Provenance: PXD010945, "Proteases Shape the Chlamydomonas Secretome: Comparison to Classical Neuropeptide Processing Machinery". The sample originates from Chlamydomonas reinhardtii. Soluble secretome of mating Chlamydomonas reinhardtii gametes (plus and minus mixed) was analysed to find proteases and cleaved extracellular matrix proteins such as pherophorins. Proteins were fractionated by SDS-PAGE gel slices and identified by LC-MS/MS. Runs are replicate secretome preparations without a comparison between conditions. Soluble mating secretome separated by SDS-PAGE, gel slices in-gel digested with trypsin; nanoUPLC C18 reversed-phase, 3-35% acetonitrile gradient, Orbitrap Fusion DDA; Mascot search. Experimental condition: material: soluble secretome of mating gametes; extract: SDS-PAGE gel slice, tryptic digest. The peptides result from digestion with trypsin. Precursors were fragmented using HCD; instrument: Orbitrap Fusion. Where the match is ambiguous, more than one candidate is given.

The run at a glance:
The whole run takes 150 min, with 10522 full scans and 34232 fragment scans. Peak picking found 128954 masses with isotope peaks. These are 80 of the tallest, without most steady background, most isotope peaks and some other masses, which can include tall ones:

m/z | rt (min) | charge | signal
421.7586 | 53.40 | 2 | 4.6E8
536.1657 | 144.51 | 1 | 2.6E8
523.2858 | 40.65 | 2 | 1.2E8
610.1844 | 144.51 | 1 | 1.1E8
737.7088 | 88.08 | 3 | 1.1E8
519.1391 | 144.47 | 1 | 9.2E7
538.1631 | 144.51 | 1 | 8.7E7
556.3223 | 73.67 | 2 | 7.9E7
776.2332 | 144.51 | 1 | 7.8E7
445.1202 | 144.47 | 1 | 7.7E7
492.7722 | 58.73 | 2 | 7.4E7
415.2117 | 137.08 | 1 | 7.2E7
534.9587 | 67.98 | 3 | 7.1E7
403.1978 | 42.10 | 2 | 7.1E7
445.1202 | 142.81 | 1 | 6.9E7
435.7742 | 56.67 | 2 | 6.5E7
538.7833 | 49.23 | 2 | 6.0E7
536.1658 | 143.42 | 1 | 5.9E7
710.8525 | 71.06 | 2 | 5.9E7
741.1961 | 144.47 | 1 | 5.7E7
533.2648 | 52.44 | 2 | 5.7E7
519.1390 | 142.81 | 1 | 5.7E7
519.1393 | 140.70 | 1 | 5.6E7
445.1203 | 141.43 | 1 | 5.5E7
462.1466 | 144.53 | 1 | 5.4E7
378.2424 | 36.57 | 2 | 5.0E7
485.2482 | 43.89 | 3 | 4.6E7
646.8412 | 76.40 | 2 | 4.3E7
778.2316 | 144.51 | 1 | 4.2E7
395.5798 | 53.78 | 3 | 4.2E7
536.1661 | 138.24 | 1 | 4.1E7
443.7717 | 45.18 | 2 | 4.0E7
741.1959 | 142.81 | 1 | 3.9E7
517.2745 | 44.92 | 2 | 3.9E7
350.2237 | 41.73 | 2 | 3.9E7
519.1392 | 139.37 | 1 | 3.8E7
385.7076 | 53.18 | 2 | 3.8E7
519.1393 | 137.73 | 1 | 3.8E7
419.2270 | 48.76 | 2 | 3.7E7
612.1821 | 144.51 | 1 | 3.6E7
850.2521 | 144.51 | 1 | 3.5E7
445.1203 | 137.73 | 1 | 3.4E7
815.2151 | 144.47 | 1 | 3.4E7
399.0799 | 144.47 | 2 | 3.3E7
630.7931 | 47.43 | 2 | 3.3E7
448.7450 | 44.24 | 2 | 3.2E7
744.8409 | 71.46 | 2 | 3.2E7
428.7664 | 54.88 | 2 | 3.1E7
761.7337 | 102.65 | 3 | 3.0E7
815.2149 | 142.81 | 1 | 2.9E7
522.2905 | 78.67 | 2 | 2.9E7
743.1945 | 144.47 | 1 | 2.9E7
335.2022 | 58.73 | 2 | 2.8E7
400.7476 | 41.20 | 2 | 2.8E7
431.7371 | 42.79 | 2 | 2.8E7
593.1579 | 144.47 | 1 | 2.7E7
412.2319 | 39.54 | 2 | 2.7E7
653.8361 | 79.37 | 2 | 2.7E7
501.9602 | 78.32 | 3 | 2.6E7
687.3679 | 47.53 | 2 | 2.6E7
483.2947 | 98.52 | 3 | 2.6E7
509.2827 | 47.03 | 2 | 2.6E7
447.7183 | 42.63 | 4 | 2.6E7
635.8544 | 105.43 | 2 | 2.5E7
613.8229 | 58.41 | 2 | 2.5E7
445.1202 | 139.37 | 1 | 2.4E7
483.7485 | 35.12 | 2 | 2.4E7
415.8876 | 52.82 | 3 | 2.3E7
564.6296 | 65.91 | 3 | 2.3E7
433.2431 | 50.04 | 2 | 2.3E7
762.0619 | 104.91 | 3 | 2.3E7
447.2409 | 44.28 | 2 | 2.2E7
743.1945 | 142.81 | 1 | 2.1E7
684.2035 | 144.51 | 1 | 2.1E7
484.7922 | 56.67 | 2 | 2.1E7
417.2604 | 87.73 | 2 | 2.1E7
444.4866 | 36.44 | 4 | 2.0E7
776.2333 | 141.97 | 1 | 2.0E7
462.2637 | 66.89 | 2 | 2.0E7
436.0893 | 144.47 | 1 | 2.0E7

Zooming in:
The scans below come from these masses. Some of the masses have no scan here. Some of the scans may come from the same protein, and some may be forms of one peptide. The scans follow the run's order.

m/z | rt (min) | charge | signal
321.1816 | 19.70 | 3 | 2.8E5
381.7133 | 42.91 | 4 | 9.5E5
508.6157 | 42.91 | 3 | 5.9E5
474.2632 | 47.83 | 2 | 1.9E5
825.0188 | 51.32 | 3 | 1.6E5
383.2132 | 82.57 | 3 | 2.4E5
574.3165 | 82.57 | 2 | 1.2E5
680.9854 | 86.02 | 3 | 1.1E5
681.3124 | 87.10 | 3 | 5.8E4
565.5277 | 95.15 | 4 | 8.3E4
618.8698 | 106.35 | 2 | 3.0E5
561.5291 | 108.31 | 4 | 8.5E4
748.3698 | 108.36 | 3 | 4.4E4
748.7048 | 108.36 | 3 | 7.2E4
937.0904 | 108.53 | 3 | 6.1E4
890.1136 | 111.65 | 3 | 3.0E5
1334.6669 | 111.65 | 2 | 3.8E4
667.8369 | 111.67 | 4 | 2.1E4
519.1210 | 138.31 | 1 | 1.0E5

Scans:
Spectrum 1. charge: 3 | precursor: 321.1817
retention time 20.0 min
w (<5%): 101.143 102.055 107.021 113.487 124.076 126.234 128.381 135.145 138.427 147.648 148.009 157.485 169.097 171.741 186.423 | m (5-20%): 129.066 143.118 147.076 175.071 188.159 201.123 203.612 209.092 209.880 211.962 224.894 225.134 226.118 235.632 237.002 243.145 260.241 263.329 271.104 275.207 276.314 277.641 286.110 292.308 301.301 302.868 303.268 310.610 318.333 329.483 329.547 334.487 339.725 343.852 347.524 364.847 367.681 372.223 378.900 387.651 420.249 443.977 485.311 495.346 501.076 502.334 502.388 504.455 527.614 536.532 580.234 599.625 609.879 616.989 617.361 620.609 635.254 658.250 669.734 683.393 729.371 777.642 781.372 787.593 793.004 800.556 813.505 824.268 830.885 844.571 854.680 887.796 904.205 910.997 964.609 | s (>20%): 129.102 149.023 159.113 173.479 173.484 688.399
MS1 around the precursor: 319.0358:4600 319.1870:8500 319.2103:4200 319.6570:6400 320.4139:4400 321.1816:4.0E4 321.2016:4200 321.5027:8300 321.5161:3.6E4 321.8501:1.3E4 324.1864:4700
Possible identities: unassigned

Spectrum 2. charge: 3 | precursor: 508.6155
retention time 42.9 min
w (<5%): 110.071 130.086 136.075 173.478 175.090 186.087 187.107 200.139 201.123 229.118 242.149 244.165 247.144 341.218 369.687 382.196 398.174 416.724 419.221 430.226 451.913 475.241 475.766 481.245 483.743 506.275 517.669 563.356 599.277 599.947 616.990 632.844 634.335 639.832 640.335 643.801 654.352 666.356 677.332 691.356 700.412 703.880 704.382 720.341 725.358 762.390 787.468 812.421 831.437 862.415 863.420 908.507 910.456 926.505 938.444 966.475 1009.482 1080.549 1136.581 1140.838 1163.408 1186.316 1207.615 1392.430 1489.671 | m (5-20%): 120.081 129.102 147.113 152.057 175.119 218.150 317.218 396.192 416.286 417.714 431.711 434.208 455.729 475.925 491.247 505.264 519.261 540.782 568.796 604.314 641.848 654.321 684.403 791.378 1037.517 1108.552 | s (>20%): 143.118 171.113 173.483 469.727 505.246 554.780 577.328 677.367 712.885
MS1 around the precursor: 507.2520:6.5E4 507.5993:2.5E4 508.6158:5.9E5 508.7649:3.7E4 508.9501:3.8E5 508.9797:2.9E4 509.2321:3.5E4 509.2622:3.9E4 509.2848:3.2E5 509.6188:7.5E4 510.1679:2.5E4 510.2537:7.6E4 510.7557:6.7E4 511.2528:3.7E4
Possible identities:
* VAAEARPEHFVVAK, 99%
Annotated peaks:
m/z 110.07: immonium H
m/z 120.08: immonium F
m/z 129.10: y1-H2O
m/z 130.09: y1-NH3
m/z 143.12: a2
m/z 147.11: y1
m/z 171.11: b2
m/z 200.14: y2-H2O
m/z 201.12: y2-NH3
m/z 218.15: y2
m/z 242.15: b3
m/z 247.14: internal FV
m/z 317.22: y3
m/z 416.29: y4
m/z 451.91: y12³⁺
m/z 481.25: b9²⁺
m/z 554.78: b10²⁺
m/z 563.36: y5
m/z 577.33: y10²⁺
m/z 604.31: b11²⁺
m/z 632.84: y11-H2O²⁺
m/z 641.85: y11²⁺
m/z 677.37: y12²⁺
m/z 700.41: y6
m/z 703.88: y13-H2O²⁺
m/z 704.38: y13-H2O²⁺+i
m/z 712.89: y13²⁺
m/z 926.51: y8
m/z 1108.55: b10
m/z 1207.62: b11

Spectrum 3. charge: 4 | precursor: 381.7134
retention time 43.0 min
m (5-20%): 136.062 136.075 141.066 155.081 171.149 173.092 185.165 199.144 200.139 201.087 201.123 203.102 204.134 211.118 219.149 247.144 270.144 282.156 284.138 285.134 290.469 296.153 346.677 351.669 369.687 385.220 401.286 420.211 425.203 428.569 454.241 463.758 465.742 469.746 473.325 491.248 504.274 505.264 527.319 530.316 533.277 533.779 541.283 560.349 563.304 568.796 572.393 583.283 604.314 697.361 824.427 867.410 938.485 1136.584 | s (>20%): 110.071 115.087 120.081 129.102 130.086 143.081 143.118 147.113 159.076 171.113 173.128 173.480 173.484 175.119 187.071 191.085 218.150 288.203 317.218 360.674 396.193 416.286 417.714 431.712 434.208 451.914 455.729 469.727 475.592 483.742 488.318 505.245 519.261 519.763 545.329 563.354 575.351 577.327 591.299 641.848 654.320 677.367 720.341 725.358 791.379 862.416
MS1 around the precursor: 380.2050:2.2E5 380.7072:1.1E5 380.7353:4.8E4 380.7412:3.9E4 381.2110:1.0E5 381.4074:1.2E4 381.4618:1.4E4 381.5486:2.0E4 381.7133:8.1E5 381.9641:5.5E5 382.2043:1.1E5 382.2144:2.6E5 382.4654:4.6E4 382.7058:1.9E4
The same neutral mass as scan 2, in a different charge state and at about the same time. Shared peaks include that scan's y2, y3, y4, y5, y10²⁺, y11²⁺, y12²⁺ and y12³⁺.
Possible identities:
* VAAEARPEHFVVAK, 99%
Annotated peaks:
m/z 110.07: immonium H
m/z 120.08: immonium F
m/z 129.10: y1-H2O
m/z 130.09: y1-NH3
m/z 143.12: a2
m/z 147.11: y1
m/z 171.11: b2
m/z 200.14: y2-H2O
m/z 201.12: y2-NH3
m/z 218.15: y2
m/z 317.22: y3
m/z 385.22: y10³⁺
m/z 416.29: y4
m/z 451.91: y12³⁺
m/z 454.24: internal EARP
m/z 463.76: y8²⁺
m/z 475.59: y13³⁺
m/z 563.35: y5
m/z 577.33: y10²⁺
m/z 604.31: b11²⁺
m/z 641.85: y11²⁺
m/z 677.37: y12²⁺
m/z 824.43: b8

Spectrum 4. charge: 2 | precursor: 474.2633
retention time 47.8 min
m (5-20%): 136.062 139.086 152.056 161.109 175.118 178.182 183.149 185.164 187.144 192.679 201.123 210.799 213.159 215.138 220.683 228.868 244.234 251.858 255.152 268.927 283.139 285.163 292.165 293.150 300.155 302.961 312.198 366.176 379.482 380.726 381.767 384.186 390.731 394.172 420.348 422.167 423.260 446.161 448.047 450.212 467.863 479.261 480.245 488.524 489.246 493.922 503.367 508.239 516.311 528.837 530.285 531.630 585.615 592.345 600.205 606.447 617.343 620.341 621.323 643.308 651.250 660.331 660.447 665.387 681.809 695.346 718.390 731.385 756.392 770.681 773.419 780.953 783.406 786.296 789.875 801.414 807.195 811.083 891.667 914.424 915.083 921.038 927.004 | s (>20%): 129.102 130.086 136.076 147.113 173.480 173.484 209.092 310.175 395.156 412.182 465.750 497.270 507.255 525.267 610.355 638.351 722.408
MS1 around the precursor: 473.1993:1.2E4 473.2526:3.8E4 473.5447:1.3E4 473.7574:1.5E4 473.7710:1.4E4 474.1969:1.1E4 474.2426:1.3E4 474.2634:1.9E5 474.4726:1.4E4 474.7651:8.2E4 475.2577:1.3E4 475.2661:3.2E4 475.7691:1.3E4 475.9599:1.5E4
Possible identities: no confident match

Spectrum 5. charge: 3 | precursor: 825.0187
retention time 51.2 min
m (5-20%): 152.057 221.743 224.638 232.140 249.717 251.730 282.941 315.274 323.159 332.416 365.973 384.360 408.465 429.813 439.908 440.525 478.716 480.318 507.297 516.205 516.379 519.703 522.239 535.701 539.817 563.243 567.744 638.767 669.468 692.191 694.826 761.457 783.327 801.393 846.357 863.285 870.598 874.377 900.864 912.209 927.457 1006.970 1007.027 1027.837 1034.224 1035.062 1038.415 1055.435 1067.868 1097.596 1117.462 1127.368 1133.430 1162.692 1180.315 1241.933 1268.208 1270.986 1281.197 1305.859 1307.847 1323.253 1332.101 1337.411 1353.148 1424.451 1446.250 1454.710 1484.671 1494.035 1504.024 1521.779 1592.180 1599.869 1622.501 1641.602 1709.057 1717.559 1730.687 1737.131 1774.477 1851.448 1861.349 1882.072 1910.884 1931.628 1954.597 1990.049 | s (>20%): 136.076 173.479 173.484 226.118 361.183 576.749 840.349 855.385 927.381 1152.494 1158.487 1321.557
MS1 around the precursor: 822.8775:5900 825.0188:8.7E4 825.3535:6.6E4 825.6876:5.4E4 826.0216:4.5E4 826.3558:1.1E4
Possible identities:
* FNGPMASRHC[Carbamidomethyl]YNGGGGAM[Oxidation]C[Carbamidomethyl]VTGR, 55%
Annotated peaks:
m/z 136.08: immonium Y
m/z 232.14: y2
m/z 567.74: y12-H2O²⁺
m/z 576.75: y12²⁺
m/z 1152.49: y12
m/z 1158.49: b10
m/z 1321.56: b11

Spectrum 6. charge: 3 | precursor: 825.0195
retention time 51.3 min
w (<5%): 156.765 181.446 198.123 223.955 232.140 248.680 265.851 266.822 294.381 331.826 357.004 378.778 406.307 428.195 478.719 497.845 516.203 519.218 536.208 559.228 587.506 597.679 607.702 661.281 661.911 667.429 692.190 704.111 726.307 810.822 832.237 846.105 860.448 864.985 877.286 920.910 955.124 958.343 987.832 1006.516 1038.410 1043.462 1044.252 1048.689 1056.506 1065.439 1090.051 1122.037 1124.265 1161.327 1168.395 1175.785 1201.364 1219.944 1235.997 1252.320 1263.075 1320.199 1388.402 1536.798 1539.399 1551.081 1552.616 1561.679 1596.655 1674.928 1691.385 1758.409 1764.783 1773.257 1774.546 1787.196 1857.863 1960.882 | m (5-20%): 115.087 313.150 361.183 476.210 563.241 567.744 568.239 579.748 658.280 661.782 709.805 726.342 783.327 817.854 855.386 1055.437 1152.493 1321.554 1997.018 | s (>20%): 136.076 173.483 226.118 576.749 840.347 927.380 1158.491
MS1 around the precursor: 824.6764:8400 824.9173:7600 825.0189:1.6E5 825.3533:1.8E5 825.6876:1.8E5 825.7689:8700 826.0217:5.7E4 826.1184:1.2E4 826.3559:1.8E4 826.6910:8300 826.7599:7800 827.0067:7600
Possible identities:
* FNGPMASRHC[Carbamidomethyl]YNGGGGAM[Oxidation]C[Carbamidomethyl]VTGR, 60%
Annotated peaks:
m/z 136.08: immonium Y
m/z 232.14: y2
m/z 567.74: y12-H2O²⁺
m/z 568.24: y12-NH3²⁺
m/z 576.75: y12²⁺
m/z 579.75: b10²⁺
m/z 658.28: y13²⁺
m/z 661.28: b11²⁺
m/z 1152.49: y12
m/z 1158.49: b10
m/z 1321.55: b11

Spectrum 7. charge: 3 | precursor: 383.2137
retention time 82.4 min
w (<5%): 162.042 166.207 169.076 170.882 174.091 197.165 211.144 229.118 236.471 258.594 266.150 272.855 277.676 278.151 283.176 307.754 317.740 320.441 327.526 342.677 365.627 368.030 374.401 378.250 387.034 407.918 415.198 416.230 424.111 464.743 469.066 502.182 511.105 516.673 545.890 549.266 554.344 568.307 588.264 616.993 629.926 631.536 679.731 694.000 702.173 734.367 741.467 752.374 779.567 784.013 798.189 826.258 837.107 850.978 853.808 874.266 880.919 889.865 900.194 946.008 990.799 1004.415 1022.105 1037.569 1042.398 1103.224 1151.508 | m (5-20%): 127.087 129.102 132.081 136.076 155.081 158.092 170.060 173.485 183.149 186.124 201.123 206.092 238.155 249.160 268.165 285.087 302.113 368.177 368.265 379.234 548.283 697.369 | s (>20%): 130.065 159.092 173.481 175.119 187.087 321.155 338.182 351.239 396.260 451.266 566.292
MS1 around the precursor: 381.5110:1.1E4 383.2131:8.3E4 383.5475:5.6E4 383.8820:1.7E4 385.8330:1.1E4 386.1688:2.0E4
Possible identities:
* KGPLWDLYR, 99%
Annotated peaks:
m/z 127.09: internal GP-CO
m/z 136.08: immonium Y
m/z 155.08: internal GP
m/z 158.09: y1-NH3
m/z 159.09: immonium W
m/z 175.12: y1
m/z 183.15: internal PL-CO
m/z 186.12: b2
m/z 201.12: internal DL-CO
m/z 211.14: internal PL
m/z 229.12: internal DL
m/z 266.15: b3-NH3
m/z 268.17: internal GPL
m/z 283.18: b3
m/z 302.11: internal WD
m/z 321.16: y2-NH3
m/z 338.18: y2
m/z 368.18: y5-NH3²⁺
m/z 368.27: a4
m/z 378.25: b4-H2O
m/z 379.23: b4-NH3
m/z 396.26: b4
m/z 415.20: internal LWD
m/z 451.27: y3
m/z 548.28: y4-H2O
m/z 549.27: y4-NH3
m/z 566.29: y4
m/z 697.37: b6
m/z 734.37: y5-H2O
m/z 752.37: y5

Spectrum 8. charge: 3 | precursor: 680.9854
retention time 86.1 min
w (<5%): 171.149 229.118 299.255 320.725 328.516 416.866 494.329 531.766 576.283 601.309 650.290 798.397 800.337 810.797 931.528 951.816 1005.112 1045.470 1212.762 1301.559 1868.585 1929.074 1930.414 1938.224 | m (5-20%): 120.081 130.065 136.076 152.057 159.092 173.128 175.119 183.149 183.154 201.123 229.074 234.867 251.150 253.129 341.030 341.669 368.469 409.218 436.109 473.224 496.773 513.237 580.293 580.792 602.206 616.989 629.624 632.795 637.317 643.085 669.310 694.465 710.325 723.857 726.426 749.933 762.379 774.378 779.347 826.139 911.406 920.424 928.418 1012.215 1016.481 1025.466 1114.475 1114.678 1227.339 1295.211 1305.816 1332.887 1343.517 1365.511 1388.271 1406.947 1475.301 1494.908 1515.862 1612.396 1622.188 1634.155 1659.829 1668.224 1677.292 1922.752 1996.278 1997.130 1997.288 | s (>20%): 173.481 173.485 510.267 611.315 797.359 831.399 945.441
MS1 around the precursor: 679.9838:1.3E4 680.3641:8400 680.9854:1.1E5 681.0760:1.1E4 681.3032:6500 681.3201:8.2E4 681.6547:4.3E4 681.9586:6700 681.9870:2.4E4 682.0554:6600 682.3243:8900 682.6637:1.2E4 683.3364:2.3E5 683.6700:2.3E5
Possible identities:
* LHSEGWSLDANGYTTSFR, 99%
Annotated peaks:
m/z 120.08: immonium F
m/z 136.08: immonium Y
m/z 159.09: immonium W
m/z 175.12: y1
m/z 251.15: b2
m/z 409.22: y3
m/z 473.22: y8²⁺
m/z 510.27: y4
m/z 513.24: b9²⁺
m/z 611.32: y5
m/z 710.33: b6
m/z 774.38: y6
m/z 779.35: b7-H2O
m/z 797.36: b7
m/z 831.40: y7
m/z 928.42: y8-NH3
m/z 945.44: y8
m/z 1016.48: y9
m/z 1025.47: b9
m/z 1114.48: y10-NH3

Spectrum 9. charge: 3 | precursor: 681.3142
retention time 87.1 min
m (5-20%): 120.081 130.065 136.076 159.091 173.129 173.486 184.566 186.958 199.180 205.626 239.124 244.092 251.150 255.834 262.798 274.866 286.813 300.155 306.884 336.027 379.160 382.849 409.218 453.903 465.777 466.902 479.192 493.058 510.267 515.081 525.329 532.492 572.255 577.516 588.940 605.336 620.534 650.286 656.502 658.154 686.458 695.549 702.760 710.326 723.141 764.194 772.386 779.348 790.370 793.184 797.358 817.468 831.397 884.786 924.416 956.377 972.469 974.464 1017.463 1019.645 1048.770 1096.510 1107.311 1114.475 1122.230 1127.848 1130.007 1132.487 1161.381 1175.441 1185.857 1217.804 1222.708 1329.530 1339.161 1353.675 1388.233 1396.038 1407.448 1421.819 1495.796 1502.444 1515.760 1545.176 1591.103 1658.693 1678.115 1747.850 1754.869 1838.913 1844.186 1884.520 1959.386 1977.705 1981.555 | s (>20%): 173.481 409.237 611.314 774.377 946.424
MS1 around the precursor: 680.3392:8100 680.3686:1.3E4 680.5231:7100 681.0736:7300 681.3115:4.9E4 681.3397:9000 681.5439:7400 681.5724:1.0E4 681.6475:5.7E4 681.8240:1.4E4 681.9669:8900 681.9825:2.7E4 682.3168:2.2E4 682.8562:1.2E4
Against scan 8, the neutral mass is about 0.99 Da heavier. Recurring here: that scan's b2, b6, b7, y3, y4, y5, y6 and y7. Shifted by that mass: that scan's y8 to 946.42, y9 to 1017.46.
Possible identities:
* LHSEGWSLDAN[Deamidated]GYTTSFR, 99%
Annotated peaks:
m/z 120.08: immonium F
m/z 136.08: immonium Y
m/z 159.09: immonium W
m/z 244.09: internal AN[Deamidated]G
m/z 251.15: b2
m/z 300.16: internal LDA
m/z 409.22: y3
m/z 510.27: y4
m/z 611.31: y5
m/z 710.33: b6
m/z 774.38: y6
m/z 779.35: b7-H2O
m/z 797.36: b7
m/z 831.40: y7
m/z 946.42: y8
m/z 1017.46: y9
m/z 1096.51: b10
m/z 1114.48: y10-H2O
m/z 1132.49: y10

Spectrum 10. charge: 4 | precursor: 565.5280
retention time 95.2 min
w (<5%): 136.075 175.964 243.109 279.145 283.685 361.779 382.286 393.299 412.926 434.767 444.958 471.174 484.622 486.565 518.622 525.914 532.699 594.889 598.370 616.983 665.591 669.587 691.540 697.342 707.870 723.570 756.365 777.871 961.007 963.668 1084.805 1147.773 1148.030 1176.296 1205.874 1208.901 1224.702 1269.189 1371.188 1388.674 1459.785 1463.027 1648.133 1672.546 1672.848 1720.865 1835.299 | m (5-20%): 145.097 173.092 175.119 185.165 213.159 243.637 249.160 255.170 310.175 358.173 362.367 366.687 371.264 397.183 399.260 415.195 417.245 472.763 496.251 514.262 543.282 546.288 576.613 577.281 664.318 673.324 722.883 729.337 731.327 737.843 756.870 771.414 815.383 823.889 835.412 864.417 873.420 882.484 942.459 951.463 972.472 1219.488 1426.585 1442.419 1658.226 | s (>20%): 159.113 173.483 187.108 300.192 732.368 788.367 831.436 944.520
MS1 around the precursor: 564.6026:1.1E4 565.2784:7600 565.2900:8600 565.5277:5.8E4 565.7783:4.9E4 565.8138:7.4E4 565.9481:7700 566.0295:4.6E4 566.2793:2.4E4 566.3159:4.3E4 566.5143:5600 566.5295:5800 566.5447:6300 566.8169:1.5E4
Possible identities:
* TAGQGVVATEEMLHAVM[Oxidation]AHYK, 99%
Annotated peaks:
m/z 136.08: immonium Y
m/z 145.10: a2
m/z 173.09: b2
m/z 243.11: internal GQG
m/z 279.15: y7³⁺
m/z 310.18: y2
m/z 358.17: b4
m/z 397.18: b5-H2O
m/z 415.20: b5
m/z 496.25: b6-H2O
m/z 514.26: b6
m/z 525.91: y13³⁺
m/z 543.28: y9²⁺
m/z 664.32: y11-H2O²⁺
m/z 673.32: y11²⁺
m/z 729.34: y12-NH3²⁺
m/z 737.84: y12²⁺
m/z 756.37: y13-CH4SO²⁺
m/z 756.87: y13-CH4SO²⁺+i
m/z 771.41: y7-CH4SO
m/z 788.37: y13²⁺
m/z 823.89: y14²⁺
m/z 835.41: y7
m/z 864.42: y15-H2O²⁺
m/z 873.42: y15²⁺
m/z 942.46: y17-H2O²⁺
m/z 951.46: y17²⁺
m/z 972.47: y8

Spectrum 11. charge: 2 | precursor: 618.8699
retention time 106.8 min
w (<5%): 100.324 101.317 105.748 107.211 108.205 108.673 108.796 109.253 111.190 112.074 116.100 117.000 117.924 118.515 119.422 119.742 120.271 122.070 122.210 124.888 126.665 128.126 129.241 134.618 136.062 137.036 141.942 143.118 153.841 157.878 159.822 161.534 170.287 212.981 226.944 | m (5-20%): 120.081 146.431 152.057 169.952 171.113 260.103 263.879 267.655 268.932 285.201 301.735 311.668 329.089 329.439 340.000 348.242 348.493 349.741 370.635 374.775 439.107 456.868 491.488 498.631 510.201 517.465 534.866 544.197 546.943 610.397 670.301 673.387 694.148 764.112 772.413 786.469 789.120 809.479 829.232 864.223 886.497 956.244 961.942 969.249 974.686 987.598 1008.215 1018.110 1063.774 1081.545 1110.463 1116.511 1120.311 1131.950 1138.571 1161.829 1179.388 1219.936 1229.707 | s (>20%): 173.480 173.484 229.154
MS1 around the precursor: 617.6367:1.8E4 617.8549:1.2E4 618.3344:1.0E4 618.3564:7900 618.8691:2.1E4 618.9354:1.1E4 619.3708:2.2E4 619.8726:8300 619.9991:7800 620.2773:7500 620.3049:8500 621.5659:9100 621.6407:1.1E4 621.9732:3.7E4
Possible identities: unidentified

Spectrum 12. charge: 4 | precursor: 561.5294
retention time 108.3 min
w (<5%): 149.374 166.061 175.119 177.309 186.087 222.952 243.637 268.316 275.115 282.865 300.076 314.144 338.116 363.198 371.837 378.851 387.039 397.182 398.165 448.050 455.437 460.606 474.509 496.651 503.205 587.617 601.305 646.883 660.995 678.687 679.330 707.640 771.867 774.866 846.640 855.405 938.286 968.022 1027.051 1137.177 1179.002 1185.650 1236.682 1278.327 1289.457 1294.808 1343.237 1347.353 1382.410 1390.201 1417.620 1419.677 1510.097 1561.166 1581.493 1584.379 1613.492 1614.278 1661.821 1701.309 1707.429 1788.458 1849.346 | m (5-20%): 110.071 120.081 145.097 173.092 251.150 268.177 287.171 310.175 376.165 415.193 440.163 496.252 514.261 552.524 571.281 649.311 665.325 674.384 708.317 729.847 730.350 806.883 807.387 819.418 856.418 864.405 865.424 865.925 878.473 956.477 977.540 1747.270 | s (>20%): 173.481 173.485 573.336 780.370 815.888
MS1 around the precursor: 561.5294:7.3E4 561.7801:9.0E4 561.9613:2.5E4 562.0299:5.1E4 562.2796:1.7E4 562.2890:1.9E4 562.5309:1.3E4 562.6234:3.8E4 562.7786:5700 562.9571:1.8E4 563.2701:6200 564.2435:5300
Relative to scan 10, the neutral mass is about 15.99 Da lighter. Shared peaks include scan 10's b2, b5, b6 and y2. Shifted by that mass, divided by the ion's charge: scan 10's y7 to 819.42, y8 to 956.48, y11²⁺ to 665.33, y12²⁺ to 729.85, y13²⁺ to 780.37.
Possible identities:
* TAGQGVVATEEMLHAVMAHYK, 99%
Annotated peaks:
m/z 110.07: immonium H
m/z 145.10: a2
m/z 173.09: b2
m/z 310.18: y2
m/z 314.14: internal AGQG
m/z 397.18: b5-H2O
m/z 398.17: b5-NH3
m/z 415.19: b5
m/z 496.25: b6-H2O
m/z 503.21: internal MAHY
m/z 514.26: b6
m/z 649.31: y5
m/z 665.33: y11²⁺
m/z 729.85: y12²⁺
m/z 730.35: y12²⁺+i
m/z 780.37: y13²⁺
m/z 806.88: y14-H2O²⁺
m/z 807.39: y14-H2O²⁺+i
m/z 815.89: y14²⁺
m/z 819.42: y7
m/z 856.42: y15-H2O²⁺
m/z 865.42: y15²⁺
m/z 865.93: y15²⁺+i
m/z 956.48: y8

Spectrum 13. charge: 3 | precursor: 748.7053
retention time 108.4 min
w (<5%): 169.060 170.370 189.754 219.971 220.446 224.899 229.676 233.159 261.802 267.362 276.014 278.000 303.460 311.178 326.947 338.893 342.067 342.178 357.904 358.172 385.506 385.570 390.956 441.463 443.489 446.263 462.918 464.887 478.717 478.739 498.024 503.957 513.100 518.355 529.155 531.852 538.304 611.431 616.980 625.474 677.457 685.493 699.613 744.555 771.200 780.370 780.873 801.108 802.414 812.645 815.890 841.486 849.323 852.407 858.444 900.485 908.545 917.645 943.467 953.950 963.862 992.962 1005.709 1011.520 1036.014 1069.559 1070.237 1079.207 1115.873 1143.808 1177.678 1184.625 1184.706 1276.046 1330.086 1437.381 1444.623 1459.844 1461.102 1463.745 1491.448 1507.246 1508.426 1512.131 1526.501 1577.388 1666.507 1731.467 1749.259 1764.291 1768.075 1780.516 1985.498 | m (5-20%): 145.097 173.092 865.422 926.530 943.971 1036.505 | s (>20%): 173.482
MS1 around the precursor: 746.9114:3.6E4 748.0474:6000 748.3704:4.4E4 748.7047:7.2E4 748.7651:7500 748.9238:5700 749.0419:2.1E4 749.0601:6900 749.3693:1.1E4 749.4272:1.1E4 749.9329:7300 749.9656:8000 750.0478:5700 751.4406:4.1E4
Possible identities:
* TAGQGVVATEEMLHAVMAHYK picked at isotope +1, 85%
Annotated peaks:
m/z 145.10: a2
m/z 173.09: b2
m/z 358.17: b4
m/z 478.74: y8²⁺
m/z 780.37: y13²⁺
m/z 780.87: y13²⁺+i
m/z 815.89: y14²⁺
m/z 865.42: y15²⁺
m/z 943.47: y17²⁺
m/z 943.97: y17²⁺+i
m/z 1036.01: y19²⁺
m/z 1069.56: y9

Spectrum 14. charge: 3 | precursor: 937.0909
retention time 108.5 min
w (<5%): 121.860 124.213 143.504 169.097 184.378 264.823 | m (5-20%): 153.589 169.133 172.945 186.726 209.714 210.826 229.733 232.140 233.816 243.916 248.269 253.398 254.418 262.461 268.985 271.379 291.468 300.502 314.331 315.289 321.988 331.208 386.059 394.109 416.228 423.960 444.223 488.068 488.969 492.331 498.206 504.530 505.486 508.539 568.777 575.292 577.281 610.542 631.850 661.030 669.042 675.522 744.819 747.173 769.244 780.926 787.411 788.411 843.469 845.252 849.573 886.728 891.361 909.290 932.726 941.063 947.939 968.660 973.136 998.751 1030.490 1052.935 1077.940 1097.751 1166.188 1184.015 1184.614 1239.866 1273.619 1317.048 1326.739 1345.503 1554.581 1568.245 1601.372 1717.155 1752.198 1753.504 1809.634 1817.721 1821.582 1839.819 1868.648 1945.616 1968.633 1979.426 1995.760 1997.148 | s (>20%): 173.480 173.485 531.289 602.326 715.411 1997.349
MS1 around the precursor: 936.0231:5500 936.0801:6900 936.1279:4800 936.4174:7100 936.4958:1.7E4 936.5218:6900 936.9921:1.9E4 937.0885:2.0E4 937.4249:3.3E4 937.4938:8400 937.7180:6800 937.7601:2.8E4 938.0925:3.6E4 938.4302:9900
Possible identities:
* FGAPAPAC[Carbamidomethyl]SFLC[Carbamidomethyl]DDDNDLQLAAEVGR, 90%
Annotated peaks:
m/z 232.14: y2
m/z 331.21: y3
m/z 416.23: a5
m/z 444.22: b5
m/z 531.29: y5
m/z 602.33: y6
m/z 715.41: y7
m/z 843.47: y8

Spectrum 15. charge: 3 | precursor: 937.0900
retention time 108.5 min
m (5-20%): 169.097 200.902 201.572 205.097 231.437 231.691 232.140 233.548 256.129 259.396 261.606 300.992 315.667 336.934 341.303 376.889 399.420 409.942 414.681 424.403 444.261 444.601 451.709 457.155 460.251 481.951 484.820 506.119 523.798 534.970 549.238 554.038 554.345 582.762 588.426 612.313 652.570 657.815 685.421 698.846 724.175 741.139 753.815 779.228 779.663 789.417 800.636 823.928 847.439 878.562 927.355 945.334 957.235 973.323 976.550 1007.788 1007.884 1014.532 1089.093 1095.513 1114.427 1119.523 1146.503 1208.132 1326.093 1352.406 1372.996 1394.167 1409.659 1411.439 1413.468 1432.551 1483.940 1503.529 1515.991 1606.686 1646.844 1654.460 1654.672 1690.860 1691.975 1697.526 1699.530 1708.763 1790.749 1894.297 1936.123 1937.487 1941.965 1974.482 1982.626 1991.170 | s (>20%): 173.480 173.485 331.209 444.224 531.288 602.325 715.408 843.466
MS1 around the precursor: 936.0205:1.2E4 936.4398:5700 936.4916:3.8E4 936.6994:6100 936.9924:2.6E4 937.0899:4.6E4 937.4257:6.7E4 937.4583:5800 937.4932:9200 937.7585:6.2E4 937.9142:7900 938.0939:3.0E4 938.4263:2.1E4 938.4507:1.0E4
The same precursor as scan 14 and at about the same time. The peaks in common include scan 14's b5, y2, y3, y5, y6, y7 and y8.
Possible identities:
* FGAPAPAC[Carbamidomethyl]SFLC[Carbamidomethyl]DDDNDLQLAAEVGR, 90%
Annotated peaks:
m/z 205.10: b2
m/z 232.14: y2
m/z 331.21: y3
m/z 444.22: b5
m/z 460.25: y4
m/z 506.12: internal C[Carbamidomethyl]DDD
m/z 531.29: y5
m/z 602.33: y6
m/z 612.31: b7
m/z 715.41: y7
m/z 843.47: y8
m/z 1119.52: b11

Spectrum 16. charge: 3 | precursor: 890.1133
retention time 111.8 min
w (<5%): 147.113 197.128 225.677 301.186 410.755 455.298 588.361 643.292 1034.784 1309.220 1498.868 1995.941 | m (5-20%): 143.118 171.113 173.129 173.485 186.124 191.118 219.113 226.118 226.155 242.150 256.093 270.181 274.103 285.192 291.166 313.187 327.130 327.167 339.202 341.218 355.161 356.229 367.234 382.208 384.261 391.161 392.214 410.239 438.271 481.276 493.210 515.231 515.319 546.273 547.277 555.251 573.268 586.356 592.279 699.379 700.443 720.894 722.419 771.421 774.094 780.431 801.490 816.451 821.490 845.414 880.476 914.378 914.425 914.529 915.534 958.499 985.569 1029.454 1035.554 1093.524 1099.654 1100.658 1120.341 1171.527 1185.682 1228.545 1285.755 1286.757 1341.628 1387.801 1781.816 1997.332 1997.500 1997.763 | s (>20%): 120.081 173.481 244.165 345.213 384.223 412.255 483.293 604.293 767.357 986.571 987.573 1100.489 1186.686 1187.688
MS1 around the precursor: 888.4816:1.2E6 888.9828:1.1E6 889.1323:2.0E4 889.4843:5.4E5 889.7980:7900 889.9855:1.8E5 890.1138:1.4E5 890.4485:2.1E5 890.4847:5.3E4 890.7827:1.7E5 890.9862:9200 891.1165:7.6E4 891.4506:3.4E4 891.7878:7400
Possible identities:
* AVVAAAPAGLASSFNLGAADFYPDTSGK, 99%
Annotated peaks:
m/z 120.08: immonium F
m/z 143.12: a2
m/z 147.11: y1
m/z 171.11: b2
m/z 186.12: y2-H2O
m/z 226.12: internal PAG
m/z 242.15: internal VAA
m/z 270.18: b3
m/z 291.17: y3
m/z 313.19: internal VAAA
m/z 339.20: internal PAGL
m/z 341.22: b4
m/z 384.26: a5
m/z 392.21: y4
m/z 410.24: internal PAGLA
m/z 412.26: b5
m/z 455.30: a6
m/z 483.29: b6
m/z 515.23: y9²⁺
m/z 604.29: y6
m/z 767.36: y7
m/z 821.49: b10
m/z 914.43: y8
m/z 1029.45: y9
m/z 1093.52: y22²⁺
m/z 1100.49: y10
m/z 1171.53: y11
m/z 1228.55: y12
m/z 1341.63: y13

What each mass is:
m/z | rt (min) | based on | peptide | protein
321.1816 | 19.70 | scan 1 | not assigned | -
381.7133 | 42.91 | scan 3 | VAAEARPEHFVVAK | Sucrose phosphatase-like domain-containing protein (A0A2K3DD66)
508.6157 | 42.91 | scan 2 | VAAEARPEHFVVAK | Sucrose phosphatase-like domain-containing protein (A0A2K3DD66)
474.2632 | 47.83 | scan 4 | not assigned | -
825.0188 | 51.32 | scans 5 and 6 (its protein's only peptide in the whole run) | FNGPMASRHC[Carbamidomethyl]YNGGGGAM[Oxidation]C[Carbamidomethyl]VTGR (uncertain) | Uncharacterized protein (A0A2K3DW15), if the peptide is right (rests on one peptide)
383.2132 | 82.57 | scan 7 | KGPLWDLYR | Sucrose phosphatase-like domain-containing protein (A0A2K3DD66)
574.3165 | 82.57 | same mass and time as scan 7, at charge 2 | KGPLWDLYR | Sucrose phosphatase-like domain-containing protein (A0A2K3DD66)
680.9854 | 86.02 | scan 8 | LHSEGWSLDANGYTTSFR | Sucrose phosphatase-like domain-containing protein (A0A2K3DD66)
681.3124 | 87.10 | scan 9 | LHSEGWSLDAN[Deamidated]GYTTSFR | Sucrose phosphatase-like domain-containing protein (A0A2K3DD66)
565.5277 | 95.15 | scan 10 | TAGQGVVATEEMLHAVM[Oxidation]AHYK | Sucrose phosphatase-like domain-containing protein (A0A2K3DD66)
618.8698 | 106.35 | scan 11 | not assigned | -
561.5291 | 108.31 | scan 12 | TAGQGVVATEEMLHAVMAHYK | Sucrose phosphatase-like domain-containing protein (A0A2K3DD66)
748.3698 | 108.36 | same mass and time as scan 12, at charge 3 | TAGQGVVATEEMLHAVMAHYK | Sucrose phosphatase-like domain-containing protein (A0A2K3DD66)
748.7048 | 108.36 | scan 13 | TAGQGVVATEEMLHAVMAHYK picked at isotope +1 | Sucrose phosphatase-like domain-containing protein (A0A2K3DD66)
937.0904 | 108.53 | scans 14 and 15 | FGAPAPAC[Carbamidomethyl]SFLC[Carbamidomethyl]DDDNDLQLAAEVGR | Sucrose phosphatase-like domain-containing protein (A0A2K3DD66)
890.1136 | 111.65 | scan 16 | AVVAAAPAGLASSFNLGAADFYPDTSGK | Sucrose phosphatase-like domain-containing protein (A0A2K3DD66)
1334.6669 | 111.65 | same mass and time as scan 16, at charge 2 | AVVAAAPAGLASSFNLGAADFYPDTSGK | Sucrose phosphatase-like domain-containing protein (A0A2K3DD66)
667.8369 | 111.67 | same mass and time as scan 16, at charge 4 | AVVAAAPAGLASSFNLGAADFYPDTSGK | Sucrose phosphatase-like domain-containing protein (A0A2K3DD66)
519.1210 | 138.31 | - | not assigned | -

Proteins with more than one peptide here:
- Scans 2, 3, 7, 8, 9, 10, 12, 13, 14, 15 and 16: 6 peptides of Sucrose phosphatase-like domain-containing protein (CHLRE_09g396500v5, A0A2K3DD66). These scans cover residues 135-143, 145-162, 177-204, 215-240 and 253-287 of its 289 residues.